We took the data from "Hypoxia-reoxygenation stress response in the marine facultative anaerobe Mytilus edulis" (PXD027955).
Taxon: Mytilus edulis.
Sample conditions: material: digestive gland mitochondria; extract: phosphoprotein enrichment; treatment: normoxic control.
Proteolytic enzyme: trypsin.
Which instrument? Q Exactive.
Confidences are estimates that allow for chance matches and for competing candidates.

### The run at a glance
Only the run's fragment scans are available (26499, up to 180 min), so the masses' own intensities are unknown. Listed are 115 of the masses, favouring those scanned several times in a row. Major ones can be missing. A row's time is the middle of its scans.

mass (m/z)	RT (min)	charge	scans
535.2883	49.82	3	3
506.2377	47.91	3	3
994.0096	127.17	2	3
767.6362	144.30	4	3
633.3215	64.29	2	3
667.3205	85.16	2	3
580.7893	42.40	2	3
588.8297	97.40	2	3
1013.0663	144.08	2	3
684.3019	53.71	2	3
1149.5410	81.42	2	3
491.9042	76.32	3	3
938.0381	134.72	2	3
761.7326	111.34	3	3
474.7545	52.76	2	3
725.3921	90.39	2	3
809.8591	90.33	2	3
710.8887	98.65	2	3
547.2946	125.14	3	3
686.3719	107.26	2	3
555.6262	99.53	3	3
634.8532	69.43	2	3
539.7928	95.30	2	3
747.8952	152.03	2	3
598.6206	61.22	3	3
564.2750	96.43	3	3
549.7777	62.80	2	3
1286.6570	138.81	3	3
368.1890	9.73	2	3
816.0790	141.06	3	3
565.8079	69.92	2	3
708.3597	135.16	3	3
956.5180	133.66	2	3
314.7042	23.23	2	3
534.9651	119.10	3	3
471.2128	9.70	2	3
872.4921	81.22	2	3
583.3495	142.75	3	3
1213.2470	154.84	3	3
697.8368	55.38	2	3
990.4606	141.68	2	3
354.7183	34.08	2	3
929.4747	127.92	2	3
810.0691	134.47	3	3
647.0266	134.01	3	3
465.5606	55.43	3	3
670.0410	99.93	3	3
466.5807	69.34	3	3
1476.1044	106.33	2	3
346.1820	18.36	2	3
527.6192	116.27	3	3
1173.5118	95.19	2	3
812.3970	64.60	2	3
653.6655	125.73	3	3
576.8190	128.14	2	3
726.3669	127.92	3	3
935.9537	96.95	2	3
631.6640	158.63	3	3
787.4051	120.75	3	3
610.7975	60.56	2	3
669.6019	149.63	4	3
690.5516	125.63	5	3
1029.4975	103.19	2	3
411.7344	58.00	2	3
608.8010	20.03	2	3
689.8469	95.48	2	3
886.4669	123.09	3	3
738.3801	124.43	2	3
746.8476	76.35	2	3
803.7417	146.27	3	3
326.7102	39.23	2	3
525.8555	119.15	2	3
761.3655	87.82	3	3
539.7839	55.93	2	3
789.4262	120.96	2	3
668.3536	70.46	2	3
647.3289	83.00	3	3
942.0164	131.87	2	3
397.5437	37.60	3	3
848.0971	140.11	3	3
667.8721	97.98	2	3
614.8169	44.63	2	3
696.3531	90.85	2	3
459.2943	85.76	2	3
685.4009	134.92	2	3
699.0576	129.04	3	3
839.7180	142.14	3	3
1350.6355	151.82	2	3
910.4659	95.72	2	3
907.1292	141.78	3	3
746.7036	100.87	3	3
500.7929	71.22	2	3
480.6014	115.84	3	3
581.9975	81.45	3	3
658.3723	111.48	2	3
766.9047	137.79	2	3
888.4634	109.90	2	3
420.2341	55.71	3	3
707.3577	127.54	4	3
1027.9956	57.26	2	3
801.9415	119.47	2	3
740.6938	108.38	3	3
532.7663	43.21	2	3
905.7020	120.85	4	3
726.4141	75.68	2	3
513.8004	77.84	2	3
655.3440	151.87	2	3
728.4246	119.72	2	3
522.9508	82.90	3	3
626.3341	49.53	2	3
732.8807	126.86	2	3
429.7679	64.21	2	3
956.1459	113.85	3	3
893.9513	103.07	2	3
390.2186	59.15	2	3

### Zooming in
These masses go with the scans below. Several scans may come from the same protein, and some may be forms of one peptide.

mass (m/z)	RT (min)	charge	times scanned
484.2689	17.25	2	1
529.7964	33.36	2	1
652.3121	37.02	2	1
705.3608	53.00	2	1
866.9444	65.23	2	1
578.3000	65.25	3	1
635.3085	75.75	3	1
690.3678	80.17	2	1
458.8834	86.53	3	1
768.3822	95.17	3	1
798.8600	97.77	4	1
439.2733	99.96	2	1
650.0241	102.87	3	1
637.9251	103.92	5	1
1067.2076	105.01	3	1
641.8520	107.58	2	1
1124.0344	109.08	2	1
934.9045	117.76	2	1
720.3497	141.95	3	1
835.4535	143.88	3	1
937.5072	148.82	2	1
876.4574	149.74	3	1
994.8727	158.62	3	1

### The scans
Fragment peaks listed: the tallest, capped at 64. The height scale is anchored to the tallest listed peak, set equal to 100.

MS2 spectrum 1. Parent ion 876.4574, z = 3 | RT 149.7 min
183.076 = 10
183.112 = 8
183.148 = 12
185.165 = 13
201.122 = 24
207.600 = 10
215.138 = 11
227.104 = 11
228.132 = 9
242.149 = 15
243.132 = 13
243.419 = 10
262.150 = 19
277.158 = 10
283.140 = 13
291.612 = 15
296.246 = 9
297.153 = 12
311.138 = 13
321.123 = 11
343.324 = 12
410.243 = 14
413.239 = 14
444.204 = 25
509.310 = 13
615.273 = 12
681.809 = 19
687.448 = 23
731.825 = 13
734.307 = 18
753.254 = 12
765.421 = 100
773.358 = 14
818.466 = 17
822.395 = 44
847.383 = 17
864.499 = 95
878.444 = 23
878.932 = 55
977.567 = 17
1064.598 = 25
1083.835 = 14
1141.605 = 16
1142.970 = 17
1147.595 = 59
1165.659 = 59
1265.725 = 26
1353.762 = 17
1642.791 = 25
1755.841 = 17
Sequences that fit: {"AGSGANFEIQSTQAVTSLVYQVLSR as its M+1 isotope": 0.90}
Source protein: CD109 (MEDL_27544, A0A8S3RZA6)
Identified fragments:
mz,ion
262.150,y2
765.421,y6
864.499,y7
977.567,y8
1064.598,y9
1165.659,y10
734.307,b8
847.383,b9

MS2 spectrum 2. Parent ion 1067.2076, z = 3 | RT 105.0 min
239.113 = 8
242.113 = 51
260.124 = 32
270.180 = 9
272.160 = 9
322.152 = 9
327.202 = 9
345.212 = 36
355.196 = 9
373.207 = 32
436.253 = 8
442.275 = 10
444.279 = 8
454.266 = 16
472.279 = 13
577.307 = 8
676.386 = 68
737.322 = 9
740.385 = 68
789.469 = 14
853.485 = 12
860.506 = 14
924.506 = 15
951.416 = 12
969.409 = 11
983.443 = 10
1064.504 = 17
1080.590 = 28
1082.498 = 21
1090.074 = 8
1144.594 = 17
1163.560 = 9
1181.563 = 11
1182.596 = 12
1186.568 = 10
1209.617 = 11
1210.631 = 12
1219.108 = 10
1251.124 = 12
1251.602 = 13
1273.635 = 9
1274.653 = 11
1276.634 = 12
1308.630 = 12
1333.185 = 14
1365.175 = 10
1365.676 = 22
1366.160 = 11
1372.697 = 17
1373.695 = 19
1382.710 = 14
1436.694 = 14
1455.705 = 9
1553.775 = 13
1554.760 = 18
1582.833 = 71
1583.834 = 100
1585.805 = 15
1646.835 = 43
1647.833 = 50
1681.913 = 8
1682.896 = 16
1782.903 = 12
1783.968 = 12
Sequences that fit: {"TTGIVLDSGDGVTHTVPIYEGYALPHAIM[Oxidation]R": 0.90}
Source protein: a variant or close relative of Actin (MEDL_45787, A0A8S3TTU5)
Identified fragments:
mz,ion
322.152,y2
740.385,y6
924.506,y8
1144.594,y10
1273.635,y11
1436.694,y12
1646.835,y14
260.124,b3
373.207,b4
472.279,b5
1553.775,b16
442.275,y4-CH4SO
676.386,y6-CH4SO
789.469,y7-CH4SO
860.506,y8-CH4SO
1080.590,y10-CH4SO
1372.697,y12-CH4SO
1582.833,y14-CH4SO
1681.913,y15-CH4SO
242.113,b3-H2O
355.196,b4-H2O
454.266,b5-H2O
345.212,a4
444.279,a5
270.180,internal GIV
272.160,internal TGI
1373.695,y12-CH4SO 13C
1583.834,y14-CH4SO 13C
1647.833,y14 13C

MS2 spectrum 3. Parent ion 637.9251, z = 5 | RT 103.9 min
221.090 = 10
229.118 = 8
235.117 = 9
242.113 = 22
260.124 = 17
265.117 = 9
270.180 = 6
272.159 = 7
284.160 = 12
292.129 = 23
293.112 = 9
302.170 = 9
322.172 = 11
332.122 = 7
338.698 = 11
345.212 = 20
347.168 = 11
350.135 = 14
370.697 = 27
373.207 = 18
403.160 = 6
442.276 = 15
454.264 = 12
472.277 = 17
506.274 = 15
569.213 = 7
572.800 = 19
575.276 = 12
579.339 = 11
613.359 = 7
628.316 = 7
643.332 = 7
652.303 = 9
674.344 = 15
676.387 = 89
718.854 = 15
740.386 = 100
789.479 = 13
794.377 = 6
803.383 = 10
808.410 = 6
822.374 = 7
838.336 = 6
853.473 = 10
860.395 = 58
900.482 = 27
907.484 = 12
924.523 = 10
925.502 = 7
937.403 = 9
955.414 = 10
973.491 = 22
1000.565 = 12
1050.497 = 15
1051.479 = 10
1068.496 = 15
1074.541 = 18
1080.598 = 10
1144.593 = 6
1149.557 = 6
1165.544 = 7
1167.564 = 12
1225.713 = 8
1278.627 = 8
Sequences that fit: {"TTGIVLDSGDGVSHTVPIYEGYALPHAIM[Oxidation]R": 0.90}
Source protein: Actin (MEDL_45787, A0A8S3TTU5)
Identified fragments:
mz,ion
506.274,y4
643.332,y5
322.172,y5(2+)
740.386,y6
370.697,y6(2+)
853.473,y7
1144.593,y10
572.800,y10(2+)
718.854,y12(2+)
260.124,b3
373.207,b4
472.277,b5
442.276,y4-CH4SO
579.339,y5-CH4SO
676.387,y6-CH4SO
338.698,y6-CH4SO(2+)
907.484,y8-NH3
1080.598,y10-CH4SO
628.316,y11-H2O(2+)
242.113,b3-H2O
454.264,b5-H2O
345.212,a4
270.180,internal GIV
272.159,internal TGI
292.129,internal GYA
332.122,internal YEG-H2O
350.135,internal YEG
Probable second peptide in the scan: SLTLGEVLDGDR, charge 2, m/z 637.83; its peaks: b3 302.170, y3 347.168, y5 575.276, y6 674.344, y7 803.383, y9 973.491, y10 1074.541

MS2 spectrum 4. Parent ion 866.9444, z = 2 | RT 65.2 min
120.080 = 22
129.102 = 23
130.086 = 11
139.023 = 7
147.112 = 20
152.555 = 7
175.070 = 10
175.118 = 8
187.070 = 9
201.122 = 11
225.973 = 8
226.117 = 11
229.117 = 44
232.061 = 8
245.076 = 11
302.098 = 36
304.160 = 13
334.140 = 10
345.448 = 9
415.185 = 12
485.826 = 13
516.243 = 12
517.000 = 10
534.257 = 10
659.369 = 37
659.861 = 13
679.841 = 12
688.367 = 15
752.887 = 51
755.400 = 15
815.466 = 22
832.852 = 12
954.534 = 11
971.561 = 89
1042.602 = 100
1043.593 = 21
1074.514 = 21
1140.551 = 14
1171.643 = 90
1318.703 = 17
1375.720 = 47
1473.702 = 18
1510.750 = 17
Sequences that fit: {"LDEGFEAGVRPQSSLK": 0.99}
Source protein: STAS domain-containing protein (MEDL_20594, A0A8S3RGW0)
Identified fragments:
mz,ion
147.112,y1
659.369,y6
815.466,y7
971.561,y9
1042.602,y10
1171.643,y11
1318.703,y12
659.861,y12(2+)
1375.720,y13
688.367,y13(2+)
752.887,y14(2+)
229.117,b2
415.185,b4
1074.514,b10
1473.702,b14
129.102,y1-H2O
130.086,y1-NH3
954.534,y9-NH3
201.122,a2
175.070,internal SS
187.070,internal EG
226.117,internal PQ
245.076,internal DE
302.098,internal DEG
334.140,internal EGF
120.080,imm F

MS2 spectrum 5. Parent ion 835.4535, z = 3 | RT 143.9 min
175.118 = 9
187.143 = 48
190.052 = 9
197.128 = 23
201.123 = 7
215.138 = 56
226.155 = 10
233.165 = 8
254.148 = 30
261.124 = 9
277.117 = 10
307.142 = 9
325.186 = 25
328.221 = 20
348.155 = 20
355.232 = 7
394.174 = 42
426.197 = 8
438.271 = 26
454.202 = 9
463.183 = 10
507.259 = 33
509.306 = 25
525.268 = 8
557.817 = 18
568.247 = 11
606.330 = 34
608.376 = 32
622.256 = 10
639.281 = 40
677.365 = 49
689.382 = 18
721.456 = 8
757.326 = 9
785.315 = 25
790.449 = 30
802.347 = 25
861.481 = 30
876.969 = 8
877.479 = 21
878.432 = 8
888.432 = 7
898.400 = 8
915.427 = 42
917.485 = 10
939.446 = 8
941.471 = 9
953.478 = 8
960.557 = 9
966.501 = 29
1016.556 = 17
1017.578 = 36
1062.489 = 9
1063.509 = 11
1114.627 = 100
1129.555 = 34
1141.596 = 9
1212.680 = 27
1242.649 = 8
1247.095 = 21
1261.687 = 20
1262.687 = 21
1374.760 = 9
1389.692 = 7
Sequences that fit: {"TLIPGQGNNAYIFPGVALAVISC[Carbamidomethyl]K as its M+1 isotope": 0.99}
Source protein: E1.1.1.40 (MEDL_27420, A0A8S3RWZ8)
Identified fragments:
mz,ion
307.142,y2
394.174,y3
507.259,y4
606.330,y5
677.365,y6
790.449,y7
861.481,y8
960.557,y9
1017.578,y10
1114.627,y11
557.817,y11(2+)
1261.687,y12
1374.760,y13
215.138,b2
328.221,b3
966.501,b10
1129.555,b11
1242.649,b12
1389.692,b13
197.128,b2-H2O
878.432,b9-NH3
187.143,a2
201.123,internal IS
254.148,internal PGV
325.186,internal PGVA
355.232,internal VALA
438.271,internal PGVAL
454.202,internal PGQGN
509.306,internal PGVALA
568.247,internal PGQGNN
1262.687,y12 13C

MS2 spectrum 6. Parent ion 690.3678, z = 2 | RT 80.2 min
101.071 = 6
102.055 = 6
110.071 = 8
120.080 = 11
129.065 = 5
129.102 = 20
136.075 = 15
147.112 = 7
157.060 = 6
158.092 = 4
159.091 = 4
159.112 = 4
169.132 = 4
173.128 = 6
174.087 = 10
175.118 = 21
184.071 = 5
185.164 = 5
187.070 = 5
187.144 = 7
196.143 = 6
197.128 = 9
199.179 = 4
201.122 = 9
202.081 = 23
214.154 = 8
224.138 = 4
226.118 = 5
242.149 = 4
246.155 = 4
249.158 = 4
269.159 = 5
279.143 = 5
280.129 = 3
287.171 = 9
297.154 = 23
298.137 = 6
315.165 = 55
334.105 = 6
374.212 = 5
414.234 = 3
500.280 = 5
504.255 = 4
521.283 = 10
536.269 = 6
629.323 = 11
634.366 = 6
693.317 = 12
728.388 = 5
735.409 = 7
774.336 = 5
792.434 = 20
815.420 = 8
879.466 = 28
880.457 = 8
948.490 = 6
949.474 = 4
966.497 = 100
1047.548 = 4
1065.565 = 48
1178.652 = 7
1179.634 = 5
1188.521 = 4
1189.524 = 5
Sequences that fit: {"NSLVSSGTLFQAR": 0.99}
Source protein: SFXN2 (MEDL_33785, A0A8S3SHW7)
Identified fragments:
mz,ion
175.118,y1
246.155,y2
374.212,y3
521.283,y4
634.366,y5
735.409,y6
792.434,y7
879.466,y8
966.497,y9
1065.565,y10
1178.652,y11
202.081,b2
315.165,b3
414.234,b4
158.092,y1-NH3
504.255,y4-NH3
948.490,y9-H2O
949.474,y9-NH3
1047.548,y10-H2O
184.071,b2-H2O
297.154,b3-H2O
298.137,b3-NH3
174.087,a2
287.171,a3
173.128,internal SL-CO
201.122,internal SL
101.071,imm Q
120.080,imm F

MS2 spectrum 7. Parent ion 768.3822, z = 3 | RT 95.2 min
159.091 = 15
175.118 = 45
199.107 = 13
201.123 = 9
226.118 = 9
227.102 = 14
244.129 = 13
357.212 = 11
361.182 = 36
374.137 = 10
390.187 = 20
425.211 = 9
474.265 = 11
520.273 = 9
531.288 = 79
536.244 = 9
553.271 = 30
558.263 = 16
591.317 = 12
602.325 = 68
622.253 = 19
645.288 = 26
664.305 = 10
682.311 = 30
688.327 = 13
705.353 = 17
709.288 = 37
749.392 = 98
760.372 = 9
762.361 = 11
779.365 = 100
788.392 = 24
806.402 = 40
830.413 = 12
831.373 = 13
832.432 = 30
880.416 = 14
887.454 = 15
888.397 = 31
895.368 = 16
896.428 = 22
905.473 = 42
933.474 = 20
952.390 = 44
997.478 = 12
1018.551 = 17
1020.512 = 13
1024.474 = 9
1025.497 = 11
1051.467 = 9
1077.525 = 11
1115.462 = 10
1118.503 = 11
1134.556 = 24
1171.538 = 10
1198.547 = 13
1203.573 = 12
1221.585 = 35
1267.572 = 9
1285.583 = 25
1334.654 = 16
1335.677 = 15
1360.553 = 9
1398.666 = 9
Sequences that fit: {"KDLYANTVLSGGSTM[Oxidation]FAGIADR": 0.99}
Source protein: a variant or close relative of Actin (MEDL_45787, A0A8S3TTU5)
Identified fragments:
mz,ion
175.118,y1
361.182,y3
474.265,y4
531.288,y5
602.325,y6
749.392,y7
896.428,y8
997.478,y9
1198.547,y12
1285.583,y13
1398.666,y14
244.129,b2
357.212,b3
520.273,b4
591.317,b5
705.353,b6
806.402,b7
905.473,b8
1018.551,b9
832.432,y8-CH4SO
933.474,y9-CH4SO
1020.512,y10-CH4SO
1077.525,y11-CH4SO
1134.556,y12-CH4SO
1221.585,y13-CH4SO
1267.572,y13-H2O
226.118,b2-H2O
227.102,b2-NH3
688.327,b6-NH3
788.392,b7-H2O
887.454,b8-H2O
201.123,internal TV

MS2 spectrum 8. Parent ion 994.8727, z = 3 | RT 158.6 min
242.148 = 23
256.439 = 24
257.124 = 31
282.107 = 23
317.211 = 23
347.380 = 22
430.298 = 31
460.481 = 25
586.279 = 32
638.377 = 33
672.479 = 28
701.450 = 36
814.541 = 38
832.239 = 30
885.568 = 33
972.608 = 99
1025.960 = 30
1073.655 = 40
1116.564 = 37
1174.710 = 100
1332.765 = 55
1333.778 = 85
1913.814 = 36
Sequences that fit: {"NAASELTTSQIVTAYVSATTSALVTALGLK as its M+1 isotope": 0.90}
Source protein: SFXN2 (MEDL_33785, A0A8S3SHW7)
Identified fragments:
mz,ion
430.298,y4
701.450,y7
814.541,y8
885.568,y9
972.608,y10
1073.655,y11
1174.710,y12
1332.765,y14
257.124,b3
586.279,b6
1116.564,b11
242.148,internal QI
1333.778,y14 13C

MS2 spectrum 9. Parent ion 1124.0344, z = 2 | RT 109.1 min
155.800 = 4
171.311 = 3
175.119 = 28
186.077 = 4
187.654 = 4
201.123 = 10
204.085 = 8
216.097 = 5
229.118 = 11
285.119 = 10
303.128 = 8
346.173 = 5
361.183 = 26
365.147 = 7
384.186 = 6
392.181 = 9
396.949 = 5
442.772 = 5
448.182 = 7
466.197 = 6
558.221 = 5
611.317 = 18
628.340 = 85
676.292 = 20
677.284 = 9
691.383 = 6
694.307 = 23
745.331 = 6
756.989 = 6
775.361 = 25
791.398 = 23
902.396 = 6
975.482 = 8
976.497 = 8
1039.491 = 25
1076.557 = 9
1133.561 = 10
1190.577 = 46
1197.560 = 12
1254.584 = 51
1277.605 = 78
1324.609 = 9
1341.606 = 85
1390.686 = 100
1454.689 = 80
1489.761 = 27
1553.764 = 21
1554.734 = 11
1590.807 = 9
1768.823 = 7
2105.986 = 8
Sequences that fit: {"DLYSNTVLSGGTTM[Oxidation]YPGIADR": 0.99}
Source protein: a variant or close relative of Actin (MEDL_45787, A0A8S3TTU5)
Identified fragments:
mz,ion
175.119,y1
361.183,y3
628.340,y6
791.398,y7
1039.491,y9
1197.560,y11
1254.584,y12
1341.606,y13
1454.689,y14
1553.764,y15
229.118,b2
392.181,b3
694.307,b6
611.317,y6-NH3
1133.561,y11-CH4SO
1277.605,y13-CH4SO
1390.686,y14-CH4SO
1489.761,y15-CH4SO
1590.807,y16-CH4SO
676.292,b6-H2O
677.284,b6-NH3
775.361,b7-H2O
975.482,b9-H2O
1190.577,b12-H2O
201.123,a2
216.097,internal NT
285.119,internal SNT-H2O
303.128,internal SNT
365.147,internal YSN

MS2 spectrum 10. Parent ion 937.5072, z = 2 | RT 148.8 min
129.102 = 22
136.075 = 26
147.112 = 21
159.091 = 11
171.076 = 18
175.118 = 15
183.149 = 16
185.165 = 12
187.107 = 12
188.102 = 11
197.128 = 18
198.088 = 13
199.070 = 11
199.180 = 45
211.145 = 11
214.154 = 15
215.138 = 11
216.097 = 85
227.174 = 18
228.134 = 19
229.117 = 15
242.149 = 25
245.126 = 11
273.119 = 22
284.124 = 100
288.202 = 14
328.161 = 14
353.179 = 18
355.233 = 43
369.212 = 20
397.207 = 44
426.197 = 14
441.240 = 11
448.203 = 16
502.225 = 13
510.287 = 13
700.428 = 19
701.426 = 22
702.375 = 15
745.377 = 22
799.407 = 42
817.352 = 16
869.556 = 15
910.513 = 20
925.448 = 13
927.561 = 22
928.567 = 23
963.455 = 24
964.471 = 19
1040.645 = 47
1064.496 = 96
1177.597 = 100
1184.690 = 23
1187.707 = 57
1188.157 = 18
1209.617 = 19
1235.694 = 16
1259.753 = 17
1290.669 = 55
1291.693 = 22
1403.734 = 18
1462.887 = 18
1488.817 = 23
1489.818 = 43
Sequences that fit: {"NTGIDDAFLQVAQQLIK": 0.99}
Source protein: RAB21 (MEDL_34471, A0A8S3SJQ3)
Identified fragments:
mz,ion
147.112,y1
700.428,y6
927.561,y8
1040.645,y9
1187.707,y10
216.097,b2
273.119,b3
129.102,y1-H2O
198.088,b2-H2O
199.070,b2-NH3
188.102,a2
245.126,a3
328.161,internal AQQ
355.233,internal QLI
928.567,y8 13C

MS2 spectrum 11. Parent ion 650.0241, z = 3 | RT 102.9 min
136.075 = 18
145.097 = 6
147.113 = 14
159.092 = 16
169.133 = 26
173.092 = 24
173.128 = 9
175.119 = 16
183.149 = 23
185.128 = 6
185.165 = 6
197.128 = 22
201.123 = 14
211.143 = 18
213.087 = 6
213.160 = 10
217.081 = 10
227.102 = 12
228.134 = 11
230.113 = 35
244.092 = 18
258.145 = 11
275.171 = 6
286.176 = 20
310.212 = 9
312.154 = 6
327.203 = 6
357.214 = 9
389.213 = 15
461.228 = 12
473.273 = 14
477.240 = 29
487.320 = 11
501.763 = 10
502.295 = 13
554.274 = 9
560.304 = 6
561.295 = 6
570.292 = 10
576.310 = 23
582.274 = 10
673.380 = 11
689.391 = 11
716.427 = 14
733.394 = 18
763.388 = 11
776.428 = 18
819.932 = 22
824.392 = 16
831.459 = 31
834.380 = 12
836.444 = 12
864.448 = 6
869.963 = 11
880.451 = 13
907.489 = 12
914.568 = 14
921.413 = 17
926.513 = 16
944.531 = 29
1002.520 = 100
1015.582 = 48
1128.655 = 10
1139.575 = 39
Sequences that fit: {"LPVLSWIHPESQATITR": 0.99}
Source protein: MTMR1_2 (MEDL_9081, A0A8S3QFX8)
Identified fragments:
mz,ion
175.119,y1
689.391,y6
776.428,y7
1002.520,y9
501.763,y9(2+)
1139.575,y10
570.292,y10(2+)
763.388,y13(2+)
819.932,y14(2+)
211.143,b2
310.212,b3
473.273,y4-NH3
183.149,a2
286.176,internal ATI
159.092,imm W

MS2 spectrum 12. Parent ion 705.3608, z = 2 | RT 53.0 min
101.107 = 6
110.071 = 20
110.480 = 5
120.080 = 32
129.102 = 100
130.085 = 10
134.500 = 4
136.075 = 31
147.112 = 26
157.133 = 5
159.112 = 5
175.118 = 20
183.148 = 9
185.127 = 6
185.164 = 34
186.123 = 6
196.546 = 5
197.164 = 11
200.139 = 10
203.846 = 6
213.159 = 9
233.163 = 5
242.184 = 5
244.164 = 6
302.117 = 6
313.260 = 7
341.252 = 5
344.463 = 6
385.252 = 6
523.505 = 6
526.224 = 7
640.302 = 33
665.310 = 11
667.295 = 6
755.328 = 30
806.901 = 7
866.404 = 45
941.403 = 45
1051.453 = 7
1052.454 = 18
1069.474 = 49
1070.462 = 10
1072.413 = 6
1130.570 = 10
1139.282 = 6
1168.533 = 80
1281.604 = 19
Sequences that fit: {"KIVQWDSSYQR": 0.99}
Source protein: EML1_2 (MEDL_64875, A0A8S3VAL6)
Identified fragments:
mz,ion
175.118,y1
640.302,y5
755.328,y6
941.403,y7
1069.474,y8
1168.533,y9
1281.604,y10
242.184,b2
341.252,b3
1051.453,y8-H2O
1052.454,y8-NH3
526.224,y8-H2O(2+)
101.107,a1
313.260,a3
185.164,internal IV-CO
213.159,internal IV
136.075,imm Y

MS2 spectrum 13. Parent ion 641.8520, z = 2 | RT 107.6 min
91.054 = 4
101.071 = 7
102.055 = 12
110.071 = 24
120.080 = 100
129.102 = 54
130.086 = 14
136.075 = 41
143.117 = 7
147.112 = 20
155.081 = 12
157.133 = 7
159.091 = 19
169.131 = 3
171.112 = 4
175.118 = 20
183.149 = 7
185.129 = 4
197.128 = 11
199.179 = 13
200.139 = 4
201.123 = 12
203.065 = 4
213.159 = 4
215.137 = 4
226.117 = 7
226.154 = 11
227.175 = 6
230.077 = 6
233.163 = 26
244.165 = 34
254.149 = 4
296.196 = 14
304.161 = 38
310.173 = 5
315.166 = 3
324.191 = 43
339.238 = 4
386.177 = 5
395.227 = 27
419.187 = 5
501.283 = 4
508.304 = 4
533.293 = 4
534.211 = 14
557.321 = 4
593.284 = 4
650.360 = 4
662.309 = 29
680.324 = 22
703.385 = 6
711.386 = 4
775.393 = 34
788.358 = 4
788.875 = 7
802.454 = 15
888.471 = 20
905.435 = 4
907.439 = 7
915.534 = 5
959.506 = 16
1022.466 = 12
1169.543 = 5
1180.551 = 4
Sequences that fit: {"[Gln->pyro-Glu]-QLVALLKDDER": 0.99}
Source protein: EPN (MEDL_1906, A0A8S3PRM5)
Identified fragments:
mz,ion
175.118,y1
304.161,y2
419.187,y3
534.211,y4
662.309,y5
775.393,y6
888.471,y7
959.506,y8
324.191,b3
395.227,b4
197.128,a2
296.196,a3
101.071,imm Q
102.055,imm E

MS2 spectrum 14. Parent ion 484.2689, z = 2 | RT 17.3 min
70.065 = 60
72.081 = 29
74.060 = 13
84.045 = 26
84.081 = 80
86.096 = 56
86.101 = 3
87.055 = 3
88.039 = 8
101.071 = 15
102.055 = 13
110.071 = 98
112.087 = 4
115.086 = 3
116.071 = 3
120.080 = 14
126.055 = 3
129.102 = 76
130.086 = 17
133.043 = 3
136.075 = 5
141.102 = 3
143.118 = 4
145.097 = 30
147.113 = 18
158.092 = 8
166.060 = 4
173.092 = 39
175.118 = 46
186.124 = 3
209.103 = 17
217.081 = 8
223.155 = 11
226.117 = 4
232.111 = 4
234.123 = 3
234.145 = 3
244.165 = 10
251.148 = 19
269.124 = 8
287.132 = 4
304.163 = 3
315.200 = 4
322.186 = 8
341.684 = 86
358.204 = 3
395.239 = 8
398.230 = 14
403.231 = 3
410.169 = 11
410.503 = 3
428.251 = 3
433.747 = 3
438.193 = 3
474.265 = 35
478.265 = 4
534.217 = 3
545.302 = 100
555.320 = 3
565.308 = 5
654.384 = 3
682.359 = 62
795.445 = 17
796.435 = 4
Sequences that fit: {"TALHAAVER": 0.99}
Source protein: Uncharacterized protein (MEDL_9121, A0A8S3QH66)
Identified fragments:
mz,ion
175.118,y1
304.163,y2
403.231,y3
474.265,y4
545.302,y5
682.359,y6
341.684,y6(2+)
795.445,y7
398.230,y7(2+)
433.747,y8(2+)
173.092,b2
565.308,b6
158.092,y1-NH3
287.132,y2-NH3
74.060,a1
145.097,a2
209.103,internal HA
223.155,internal LH-CO
251.148,internal LH
322.186,internal ALH
72.081,imm V
84.045,imm E-H2O
86.096,imm L/I
102.055,imm E
110.071,imm H
112.087,imm R-NH3

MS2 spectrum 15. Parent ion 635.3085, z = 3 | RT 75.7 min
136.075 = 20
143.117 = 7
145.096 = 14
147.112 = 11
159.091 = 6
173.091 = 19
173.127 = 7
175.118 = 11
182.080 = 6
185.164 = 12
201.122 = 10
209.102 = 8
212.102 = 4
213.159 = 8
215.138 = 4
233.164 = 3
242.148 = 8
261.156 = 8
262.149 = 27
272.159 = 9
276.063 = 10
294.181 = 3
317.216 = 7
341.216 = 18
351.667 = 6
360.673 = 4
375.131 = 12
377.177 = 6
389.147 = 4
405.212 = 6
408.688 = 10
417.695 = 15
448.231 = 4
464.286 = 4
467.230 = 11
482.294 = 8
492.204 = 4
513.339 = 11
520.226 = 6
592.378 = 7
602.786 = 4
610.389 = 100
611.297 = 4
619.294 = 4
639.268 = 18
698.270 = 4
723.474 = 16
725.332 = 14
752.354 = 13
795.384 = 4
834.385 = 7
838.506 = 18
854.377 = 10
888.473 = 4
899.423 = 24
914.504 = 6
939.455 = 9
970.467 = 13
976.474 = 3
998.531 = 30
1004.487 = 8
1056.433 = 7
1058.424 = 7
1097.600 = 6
Sequences that fit: {"AHSSHVTNVAFLFDDSR as its M+1 isotope": 0.99}
Source protein: EML1_2 (MEDL_64875, A0A8S3VAL6)
Identified fragments:
mz,ion
175.118,y1
262.149,y2
377.177,y3
492.204,y4
639.268,y5
752.354,y6
899.423,y7
970.467,y8
611.297,y16(3+)
209.102,b2
520.226,b5
619.294,b6
360.673,b7(2+)
834.385,b8
417.695,b8(2+)
467.230,b9(2+)
1004.487,b10
795.384,y14-H2O(2+)
351.667,b7-H2O(2+)
408.688,b8-H2O(2+)

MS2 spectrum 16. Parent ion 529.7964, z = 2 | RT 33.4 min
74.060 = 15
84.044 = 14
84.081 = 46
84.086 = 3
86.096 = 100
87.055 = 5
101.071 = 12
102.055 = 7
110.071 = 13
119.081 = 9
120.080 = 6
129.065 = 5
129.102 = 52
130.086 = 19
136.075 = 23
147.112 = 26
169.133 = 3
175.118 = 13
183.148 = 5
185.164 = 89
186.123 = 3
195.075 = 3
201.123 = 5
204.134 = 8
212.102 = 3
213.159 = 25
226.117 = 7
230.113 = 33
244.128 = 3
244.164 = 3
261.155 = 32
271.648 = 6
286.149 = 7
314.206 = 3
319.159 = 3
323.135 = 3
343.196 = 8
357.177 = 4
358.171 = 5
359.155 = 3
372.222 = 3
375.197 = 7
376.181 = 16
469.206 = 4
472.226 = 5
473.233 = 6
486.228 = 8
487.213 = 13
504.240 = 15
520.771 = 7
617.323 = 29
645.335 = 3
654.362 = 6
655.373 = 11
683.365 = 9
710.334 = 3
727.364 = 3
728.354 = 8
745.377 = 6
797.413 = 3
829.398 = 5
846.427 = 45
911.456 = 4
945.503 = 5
Sequences that fit: {"LVTQIQDNK": 0.99}
Source protein: TOM40 (MEDL_61883, A0A8S3UX57)
Identified fragments:
mz,ion
147.112,y1
261.155,y2
376.181,y3
504.240,y4
617.323,y5
745.377,y6
846.427,y7
945.503,y8
213.159,b2
314.206,b3
129.102,y1-H2O
130.086,y1-NH3
244.128,y2-NH3
358.171,y3-H2O
359.155,y3-NH3
486.228,y4-H2O
487.213,y4-NH3
727.364,y6-H2O
728.354,y6-NH3
829.398,y7-NH3
185.164,a2
201.123,internal VT
212.102,internal TQ-H2O
230.113,internal TQ
343.196,internal TQI
357.177,internal IQD
74.060,imm T
84.044,imm Q-NH3
84.081,imm K-NH3
86.096,imm L/I
87.055,imm N
101.071,imm Q

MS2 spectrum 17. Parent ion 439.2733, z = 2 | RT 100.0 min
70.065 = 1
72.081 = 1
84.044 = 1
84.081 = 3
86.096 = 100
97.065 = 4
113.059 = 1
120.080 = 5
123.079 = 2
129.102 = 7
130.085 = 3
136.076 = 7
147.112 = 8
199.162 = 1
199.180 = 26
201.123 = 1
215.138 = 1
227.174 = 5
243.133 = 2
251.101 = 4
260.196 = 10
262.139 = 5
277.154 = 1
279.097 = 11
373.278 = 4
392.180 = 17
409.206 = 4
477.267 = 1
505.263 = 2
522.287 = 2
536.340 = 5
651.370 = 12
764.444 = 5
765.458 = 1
Sequences that fit: {"LLDYIIK": 0.50, "LIDYILK": 0.50}
Source protein: EPN (MEDL_1906, A0A8S3PRM5)
Identified fragments for the first candidate:
mz,ion
147.112,y1
260.196,y2
373.278,y3
536.340,y4
651.370,y5
764.444,y6
227.174,b2
505.263,b4
129.102,y1-H2O
130.085,y1-NH3
199.180,a2
477.267,a4
251.101,internal DY-CO
277.154,internal YI
279.097,internal DY
392.180,internal LDY
84.081,imm K-NH3
86.096,imm L/I
136.076,imm Y

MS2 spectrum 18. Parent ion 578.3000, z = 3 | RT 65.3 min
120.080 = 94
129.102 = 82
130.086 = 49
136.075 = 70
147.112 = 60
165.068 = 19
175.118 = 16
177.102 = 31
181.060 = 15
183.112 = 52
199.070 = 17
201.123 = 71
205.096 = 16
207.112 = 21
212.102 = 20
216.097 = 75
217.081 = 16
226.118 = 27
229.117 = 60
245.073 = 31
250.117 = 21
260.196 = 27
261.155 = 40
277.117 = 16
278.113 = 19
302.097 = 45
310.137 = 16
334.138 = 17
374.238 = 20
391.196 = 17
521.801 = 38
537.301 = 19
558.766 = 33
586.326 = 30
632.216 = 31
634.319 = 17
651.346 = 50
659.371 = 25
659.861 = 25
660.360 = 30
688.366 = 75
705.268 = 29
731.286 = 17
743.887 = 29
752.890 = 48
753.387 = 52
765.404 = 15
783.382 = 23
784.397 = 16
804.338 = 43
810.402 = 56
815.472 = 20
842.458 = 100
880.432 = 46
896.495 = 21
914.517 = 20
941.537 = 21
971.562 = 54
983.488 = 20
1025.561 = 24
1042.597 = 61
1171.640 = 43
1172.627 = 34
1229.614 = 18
Same neutral mass as scan 4, in a different charge state and at about the same time. The peaks in common include that scan's y6, y7, y9, y10, y11, y12(2+), y13(2+) and y14(2+).
Sequences that fit: {"LDEGFEAGVRPQSSLK": 0.99}
Source protein: STAS domain-containing protein (MEDL_20594, A0A8S3RGW0)
Identified fragments:
mz,ion
147.112,y1
260.196,y2
659.371,y6
815.472,y7
971.562,y9
1042.597,y10
521.801,y10(2+)
1171.640,y11
586.326,y11(2+)
659.861,y12(2+)
688.366,y13(2+)
752.890,y14(2+)
810.402,y15(2+)
229.117,b2
129.102,y1-H2O
130.086,y1-NH3
651.346,y12-NH3(2+)
743.887,y14-H2O(2+)
201.123,a2
177.102,internal GF-CO
205.096,internal GF
216.097,internal QS
226.118,internal PQ
277.117,internal FE
302.097,internal DEG
334.138,internal EGF
120.080,imm F
660.360,y12(2+) 13C
753.387,y14(2+) 13C

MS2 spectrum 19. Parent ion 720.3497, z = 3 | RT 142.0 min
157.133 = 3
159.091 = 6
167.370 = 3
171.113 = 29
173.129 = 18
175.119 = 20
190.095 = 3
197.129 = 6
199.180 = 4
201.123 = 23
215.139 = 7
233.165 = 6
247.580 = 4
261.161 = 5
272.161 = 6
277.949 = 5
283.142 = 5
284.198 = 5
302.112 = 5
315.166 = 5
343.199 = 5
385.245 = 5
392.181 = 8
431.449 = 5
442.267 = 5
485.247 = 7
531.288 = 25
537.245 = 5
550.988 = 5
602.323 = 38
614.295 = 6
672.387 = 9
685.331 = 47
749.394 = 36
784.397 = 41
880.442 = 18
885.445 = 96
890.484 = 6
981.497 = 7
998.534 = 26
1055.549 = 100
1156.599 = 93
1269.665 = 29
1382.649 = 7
Relative to scan 7, the neutral mass is about 144.10 Da lighter. The peaks in common include that scan's y1, y5, y6 and y7.
Sequences that fit: {"DLYANTVLSGGSTMFAGIADR": 0.90}
Source protein: a variant or close relative of Actin (MEDL_45787, A0A8S3TTU5)
Identified fragments:
mz,ion
175.119,y1
531.288,y5
602.323,y6
749.394,y7
880.442,y8
392.181,b3
201.123,a2
315.166,internal NTV

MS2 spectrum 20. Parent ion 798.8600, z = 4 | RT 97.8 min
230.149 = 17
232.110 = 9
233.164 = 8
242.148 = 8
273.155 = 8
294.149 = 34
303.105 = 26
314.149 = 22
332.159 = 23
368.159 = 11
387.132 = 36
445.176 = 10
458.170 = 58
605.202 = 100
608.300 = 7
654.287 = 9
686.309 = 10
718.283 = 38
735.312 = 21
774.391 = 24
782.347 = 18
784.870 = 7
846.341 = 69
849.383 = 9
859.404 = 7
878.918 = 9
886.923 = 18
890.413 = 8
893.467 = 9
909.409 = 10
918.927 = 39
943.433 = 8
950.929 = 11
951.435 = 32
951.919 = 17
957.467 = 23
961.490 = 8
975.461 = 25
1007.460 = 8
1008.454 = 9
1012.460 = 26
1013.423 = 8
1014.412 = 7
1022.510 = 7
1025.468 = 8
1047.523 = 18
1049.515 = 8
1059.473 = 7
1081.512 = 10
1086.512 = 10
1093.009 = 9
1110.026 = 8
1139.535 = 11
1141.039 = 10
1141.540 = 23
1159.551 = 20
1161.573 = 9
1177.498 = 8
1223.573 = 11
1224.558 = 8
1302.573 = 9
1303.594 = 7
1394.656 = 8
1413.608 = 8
Sequences that fit: {"C[Carbamidomethyl]PEAM[Oxidation]FQPSFLGMESAGIHETTYNSIMK": 0.30, "C[Carbamidomethyl]PEAM[Oxidation]FQPSFLGMESAGLHETTYNSIMK": 0.30, "other": 0.40}
Source protein: a variant or close relative of Actin (MEDL_45787, A0A8S3TTU5), if the peptide is right
Identified fragments for the first candidate:
mz,ion
957.467,y8
1086.512,y9
1223.573,y10
387.132,b3
458.170,b4
605.202,b5
1394.656,y25-H2O(2+)
242.148,internal AGI
314.149,internal PSF-H2O
332.159,internal PSF
445.176,internal PEAM[Oxidation]

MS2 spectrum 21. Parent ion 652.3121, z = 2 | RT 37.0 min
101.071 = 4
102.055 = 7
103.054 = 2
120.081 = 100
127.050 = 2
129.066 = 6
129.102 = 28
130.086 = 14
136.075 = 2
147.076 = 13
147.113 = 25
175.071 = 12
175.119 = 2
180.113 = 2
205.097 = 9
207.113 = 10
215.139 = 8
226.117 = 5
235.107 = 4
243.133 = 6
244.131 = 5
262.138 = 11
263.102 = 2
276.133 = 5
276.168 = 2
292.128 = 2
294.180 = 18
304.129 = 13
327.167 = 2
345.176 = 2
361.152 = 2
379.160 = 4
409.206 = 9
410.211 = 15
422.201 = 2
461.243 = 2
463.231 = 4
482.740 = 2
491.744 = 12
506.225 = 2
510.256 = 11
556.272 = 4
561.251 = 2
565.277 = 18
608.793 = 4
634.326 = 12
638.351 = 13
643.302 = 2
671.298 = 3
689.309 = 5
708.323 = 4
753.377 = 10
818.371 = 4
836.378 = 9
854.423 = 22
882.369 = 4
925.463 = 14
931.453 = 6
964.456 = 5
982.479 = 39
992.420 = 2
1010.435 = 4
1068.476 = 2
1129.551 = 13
Sequences that fit: {"SSFGATDKSEFK": 0.99}
Source protein: Uncharacterized protein (MEDL_52013, A0A8S3U1C7)
Identified fragments:
mz,ion
147.113,y1
294.180,y2
510.256,y4
638.351,y5
753.377,y6
854.423,y7
925.463,y8
463.231,y8(2+)
982.479,y9
491.744,y9(2+)
1129.551,y10
565.277,y10(2+)
608.793,y11(2+)
175.071,b2
379.160,b4
1010.435,b10
129.102,y1-H2O
130.086,y1-NH3
276.168,y2-H2O
482.740,y9-H2O(2+)
556.272,y10-H2O(2+)
304.129,b3-H2O
361.152,b4-H2O
992.420,b10-H2O
147.076,a2
643.302,precursor-H2O(2+)
101.071,internal GA-CO
129.066,internal GA
205.097,internal FG
207.113,internal SF-CO
235.107,internal SF
244.131,internal DK
276.133,internal FGA
292.128,internal SFG
327.167,internal TDK-H2O
345.176,internal TDK
102.055,imm E
120.081,imm F

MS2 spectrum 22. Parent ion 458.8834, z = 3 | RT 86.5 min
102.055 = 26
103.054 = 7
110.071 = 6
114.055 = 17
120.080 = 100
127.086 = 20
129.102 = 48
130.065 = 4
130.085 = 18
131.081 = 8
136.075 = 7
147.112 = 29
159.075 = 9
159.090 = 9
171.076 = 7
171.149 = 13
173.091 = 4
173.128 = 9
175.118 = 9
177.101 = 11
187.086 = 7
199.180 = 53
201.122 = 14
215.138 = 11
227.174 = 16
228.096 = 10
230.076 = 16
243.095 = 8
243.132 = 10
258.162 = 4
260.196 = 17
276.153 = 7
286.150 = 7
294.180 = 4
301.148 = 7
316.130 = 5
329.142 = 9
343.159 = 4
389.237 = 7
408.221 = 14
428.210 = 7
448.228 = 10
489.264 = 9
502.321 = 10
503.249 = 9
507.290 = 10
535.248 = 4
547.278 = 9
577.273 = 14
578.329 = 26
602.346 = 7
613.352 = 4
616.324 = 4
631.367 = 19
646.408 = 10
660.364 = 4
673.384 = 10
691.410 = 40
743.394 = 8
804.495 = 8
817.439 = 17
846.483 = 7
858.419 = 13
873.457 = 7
Sequences that fit: {"TGFFDM[Oxidation]LDREK": 0.99}
Source protein: STAS domain-containing protein (MEDL_20594, A0A8S3RGW0)
Identified fragments:
mz,ion
147.112,y1
276.153,y2
547.278,y4
660.364,y5
535.248,y8(2+)
159.075,b2
129.102,y1-H2O
130.085,y1-NH3
130.065,y2-NH3(2+)
743.394,y6-CH4SO
503.249,y8-CH4SO(2+)
131.081,a2
102.055,imm E
120.080,imm F
Probable second peptide in the scan: ILIAVNFK, charge 2, m/z 459.29; its peaks: b2 227.174, y2 294.180, y3 408.221, y4 507.290, y5 578.329, y6 691.410, y7 804.495

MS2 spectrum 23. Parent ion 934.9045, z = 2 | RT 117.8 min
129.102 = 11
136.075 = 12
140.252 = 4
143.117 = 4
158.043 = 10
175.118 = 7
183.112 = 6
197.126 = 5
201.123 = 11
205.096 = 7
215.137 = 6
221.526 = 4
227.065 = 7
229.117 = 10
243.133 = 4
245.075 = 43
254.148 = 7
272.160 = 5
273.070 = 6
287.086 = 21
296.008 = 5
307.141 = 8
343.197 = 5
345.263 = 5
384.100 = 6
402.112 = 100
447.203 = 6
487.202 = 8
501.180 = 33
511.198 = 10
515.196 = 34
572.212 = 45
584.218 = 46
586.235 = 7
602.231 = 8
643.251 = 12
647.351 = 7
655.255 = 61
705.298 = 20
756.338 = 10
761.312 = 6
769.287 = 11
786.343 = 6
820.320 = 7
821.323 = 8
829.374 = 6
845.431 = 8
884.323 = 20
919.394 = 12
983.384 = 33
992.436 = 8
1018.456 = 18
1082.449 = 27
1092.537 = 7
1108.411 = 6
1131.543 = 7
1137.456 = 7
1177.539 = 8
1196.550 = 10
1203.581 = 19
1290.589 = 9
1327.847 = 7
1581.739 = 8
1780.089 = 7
Sequences that fit: {"SDDDVAALVVDNGSGM[Oxidation]C[Carbamidomethyl]K": 0.90}
Source protein: a variant or close relative of Actin (MEDL_45787, A0A8S3TTU5)
Identified fragments:
mz,ion
307.141,y2
511.198,y4
655.255,y6
769.287,y7
884.323,y8
983.384,y9
1082.449,y10
129.102,y1-H2O
820.320,y8-CH4SO
1018.456,y10-CH4SO
1131.543,y11-CH4SO
1177.539,y11-H2O
1196.550,b12-H2O

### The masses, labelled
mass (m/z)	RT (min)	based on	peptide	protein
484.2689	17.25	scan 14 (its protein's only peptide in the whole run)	TALHAAVER	Uncharacterized protein (A0A8S3QH66) (rests on one peptide)
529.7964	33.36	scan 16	LVTQIQDNK	TOM40 (A0A8S3UX57)
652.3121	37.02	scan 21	SSFGATDKSEFK	Uncharacterized protein (A0A8S3U1C7)
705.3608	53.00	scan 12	KIVQWDSSYQR	EML1_2 (A0A8S3VAL6)
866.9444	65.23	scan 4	LDEGFEAGVRPQSSLK	STAS domain-containing protein (A0A8S3RGW0)
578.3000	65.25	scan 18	LDEGFEAGVRPQSSLK	STAS domain-containing protein (A0A8S3RGW0)
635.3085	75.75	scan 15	AHSSHVTNVAFLFDDSR as its M+1 isotope	EML1_2 (A0A8S3VAL6)
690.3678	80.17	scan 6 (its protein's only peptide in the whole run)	NSLVSSGTLFQAR	SFXN2 (A0A8S3SHW7) (rests on one peptide)
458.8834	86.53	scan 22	TGFFDM[Oxidation]LDREK	STAS domain-containing protein (A0A8S3RGW0)
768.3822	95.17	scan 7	KDLYANTVLSGGSTM[Oxidation]FAGIADR	a variant or close relative of Actin (A0A8S3TTU5)
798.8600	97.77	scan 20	C[Carbamidomethyl]PEAM[Oxidation]FQPSFLGMESAGIHETTYNSIMK (only a guess)	a variant or close relative of Actin (A0A8S3TTU5), if the peptide is right
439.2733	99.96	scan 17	LLDYIIK (I or L uncertain)	EPN (A0A8S3PRM5)
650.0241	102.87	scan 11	LPVLSWIHPESQATITR	MTMR1_2 (A0A8S3QFX8)
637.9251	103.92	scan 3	TTGIVLDSGDGVSHTVPIYEGYALPHAIM[Oxidation]R	Actin (A0A8S3TTU5)
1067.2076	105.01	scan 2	TTGIVLDSGDGVTHTVPIYEGYALPHAIM[Oxidation]R	a variant or close relative of Actin (A0A8S3TTU5)
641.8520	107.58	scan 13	[Gln->pyro-Glu]-QLVALLKDDER	EPN (A0A8S3PRM5)
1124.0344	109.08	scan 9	DLYSNTVLSGGTTM[Oxidation]YPGIADR	a variant or close relative of Actin (A0A8S3TTU5)
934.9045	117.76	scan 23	SDDDVAALVVDNGSGM[Oxidation]C[Carbamidomethyl]K	a variant or close relative of Actin (A0A8S3TTU5)
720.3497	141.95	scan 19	DLYANTVLSGGSTMFAGIADR	a variant or close relative of Actin (A0A8S3TTU5)
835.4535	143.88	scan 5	TLIPGQGNNAYIFPGVALAVISC[Carbamidomethyl]K as its M+1 isotope	E1.1.1.40 (A0A8S3RWZ8)
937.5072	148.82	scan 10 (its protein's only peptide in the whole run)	NTGIDDAFLQVAQQLIK	RAB21 (A0A8S3SJQ3) (rests on one peptide)
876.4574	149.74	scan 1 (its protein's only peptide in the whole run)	AGSGANFEIQSTQAVTSLVYQVLSR as its M+1 isotope	CD109 (A0A8S3RZA6) (rests on one peptide)
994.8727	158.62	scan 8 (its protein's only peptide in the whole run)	NAASELTTSQIVTAYVSATTSALVTALGLK as its M+1 isotope	SFXN2 (A0A8S3SHW7) (rests on one peptide)

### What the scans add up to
- Scans 2, 3, 7, 9, 19 and 23: 6 peptides of Actin (MEDL_45787, A0A8S3TTU5) or of its close relatives. Scan 20 may belong here too.
- Scans 4, 18 and 22: 2 peptides of STAS domain-containing protein (MEDL_20594, A0A8S3RGW0). These scans cover residues 104-119 and 770-780 of its 842 residues.
- Scans 6 and 8: 2 peptides of SFXN2 (MEDL_33785, A0A8S3SHW7). These scans cover residues 429-441 and 530-559 of its 722 residues.
- Scans 12 and 15: 2 peptides of EML1_2 (MEDL_64875, A0A8S3VAL6). These scans cover residues 181-191 and 550-566 of its 588 residues.
- Scans 13 and 17: 2 peptides of EPN (MEDL_1906, A0A8S3PRM5). These scans cover residues 78-84 and 126-136 of its 542 residues.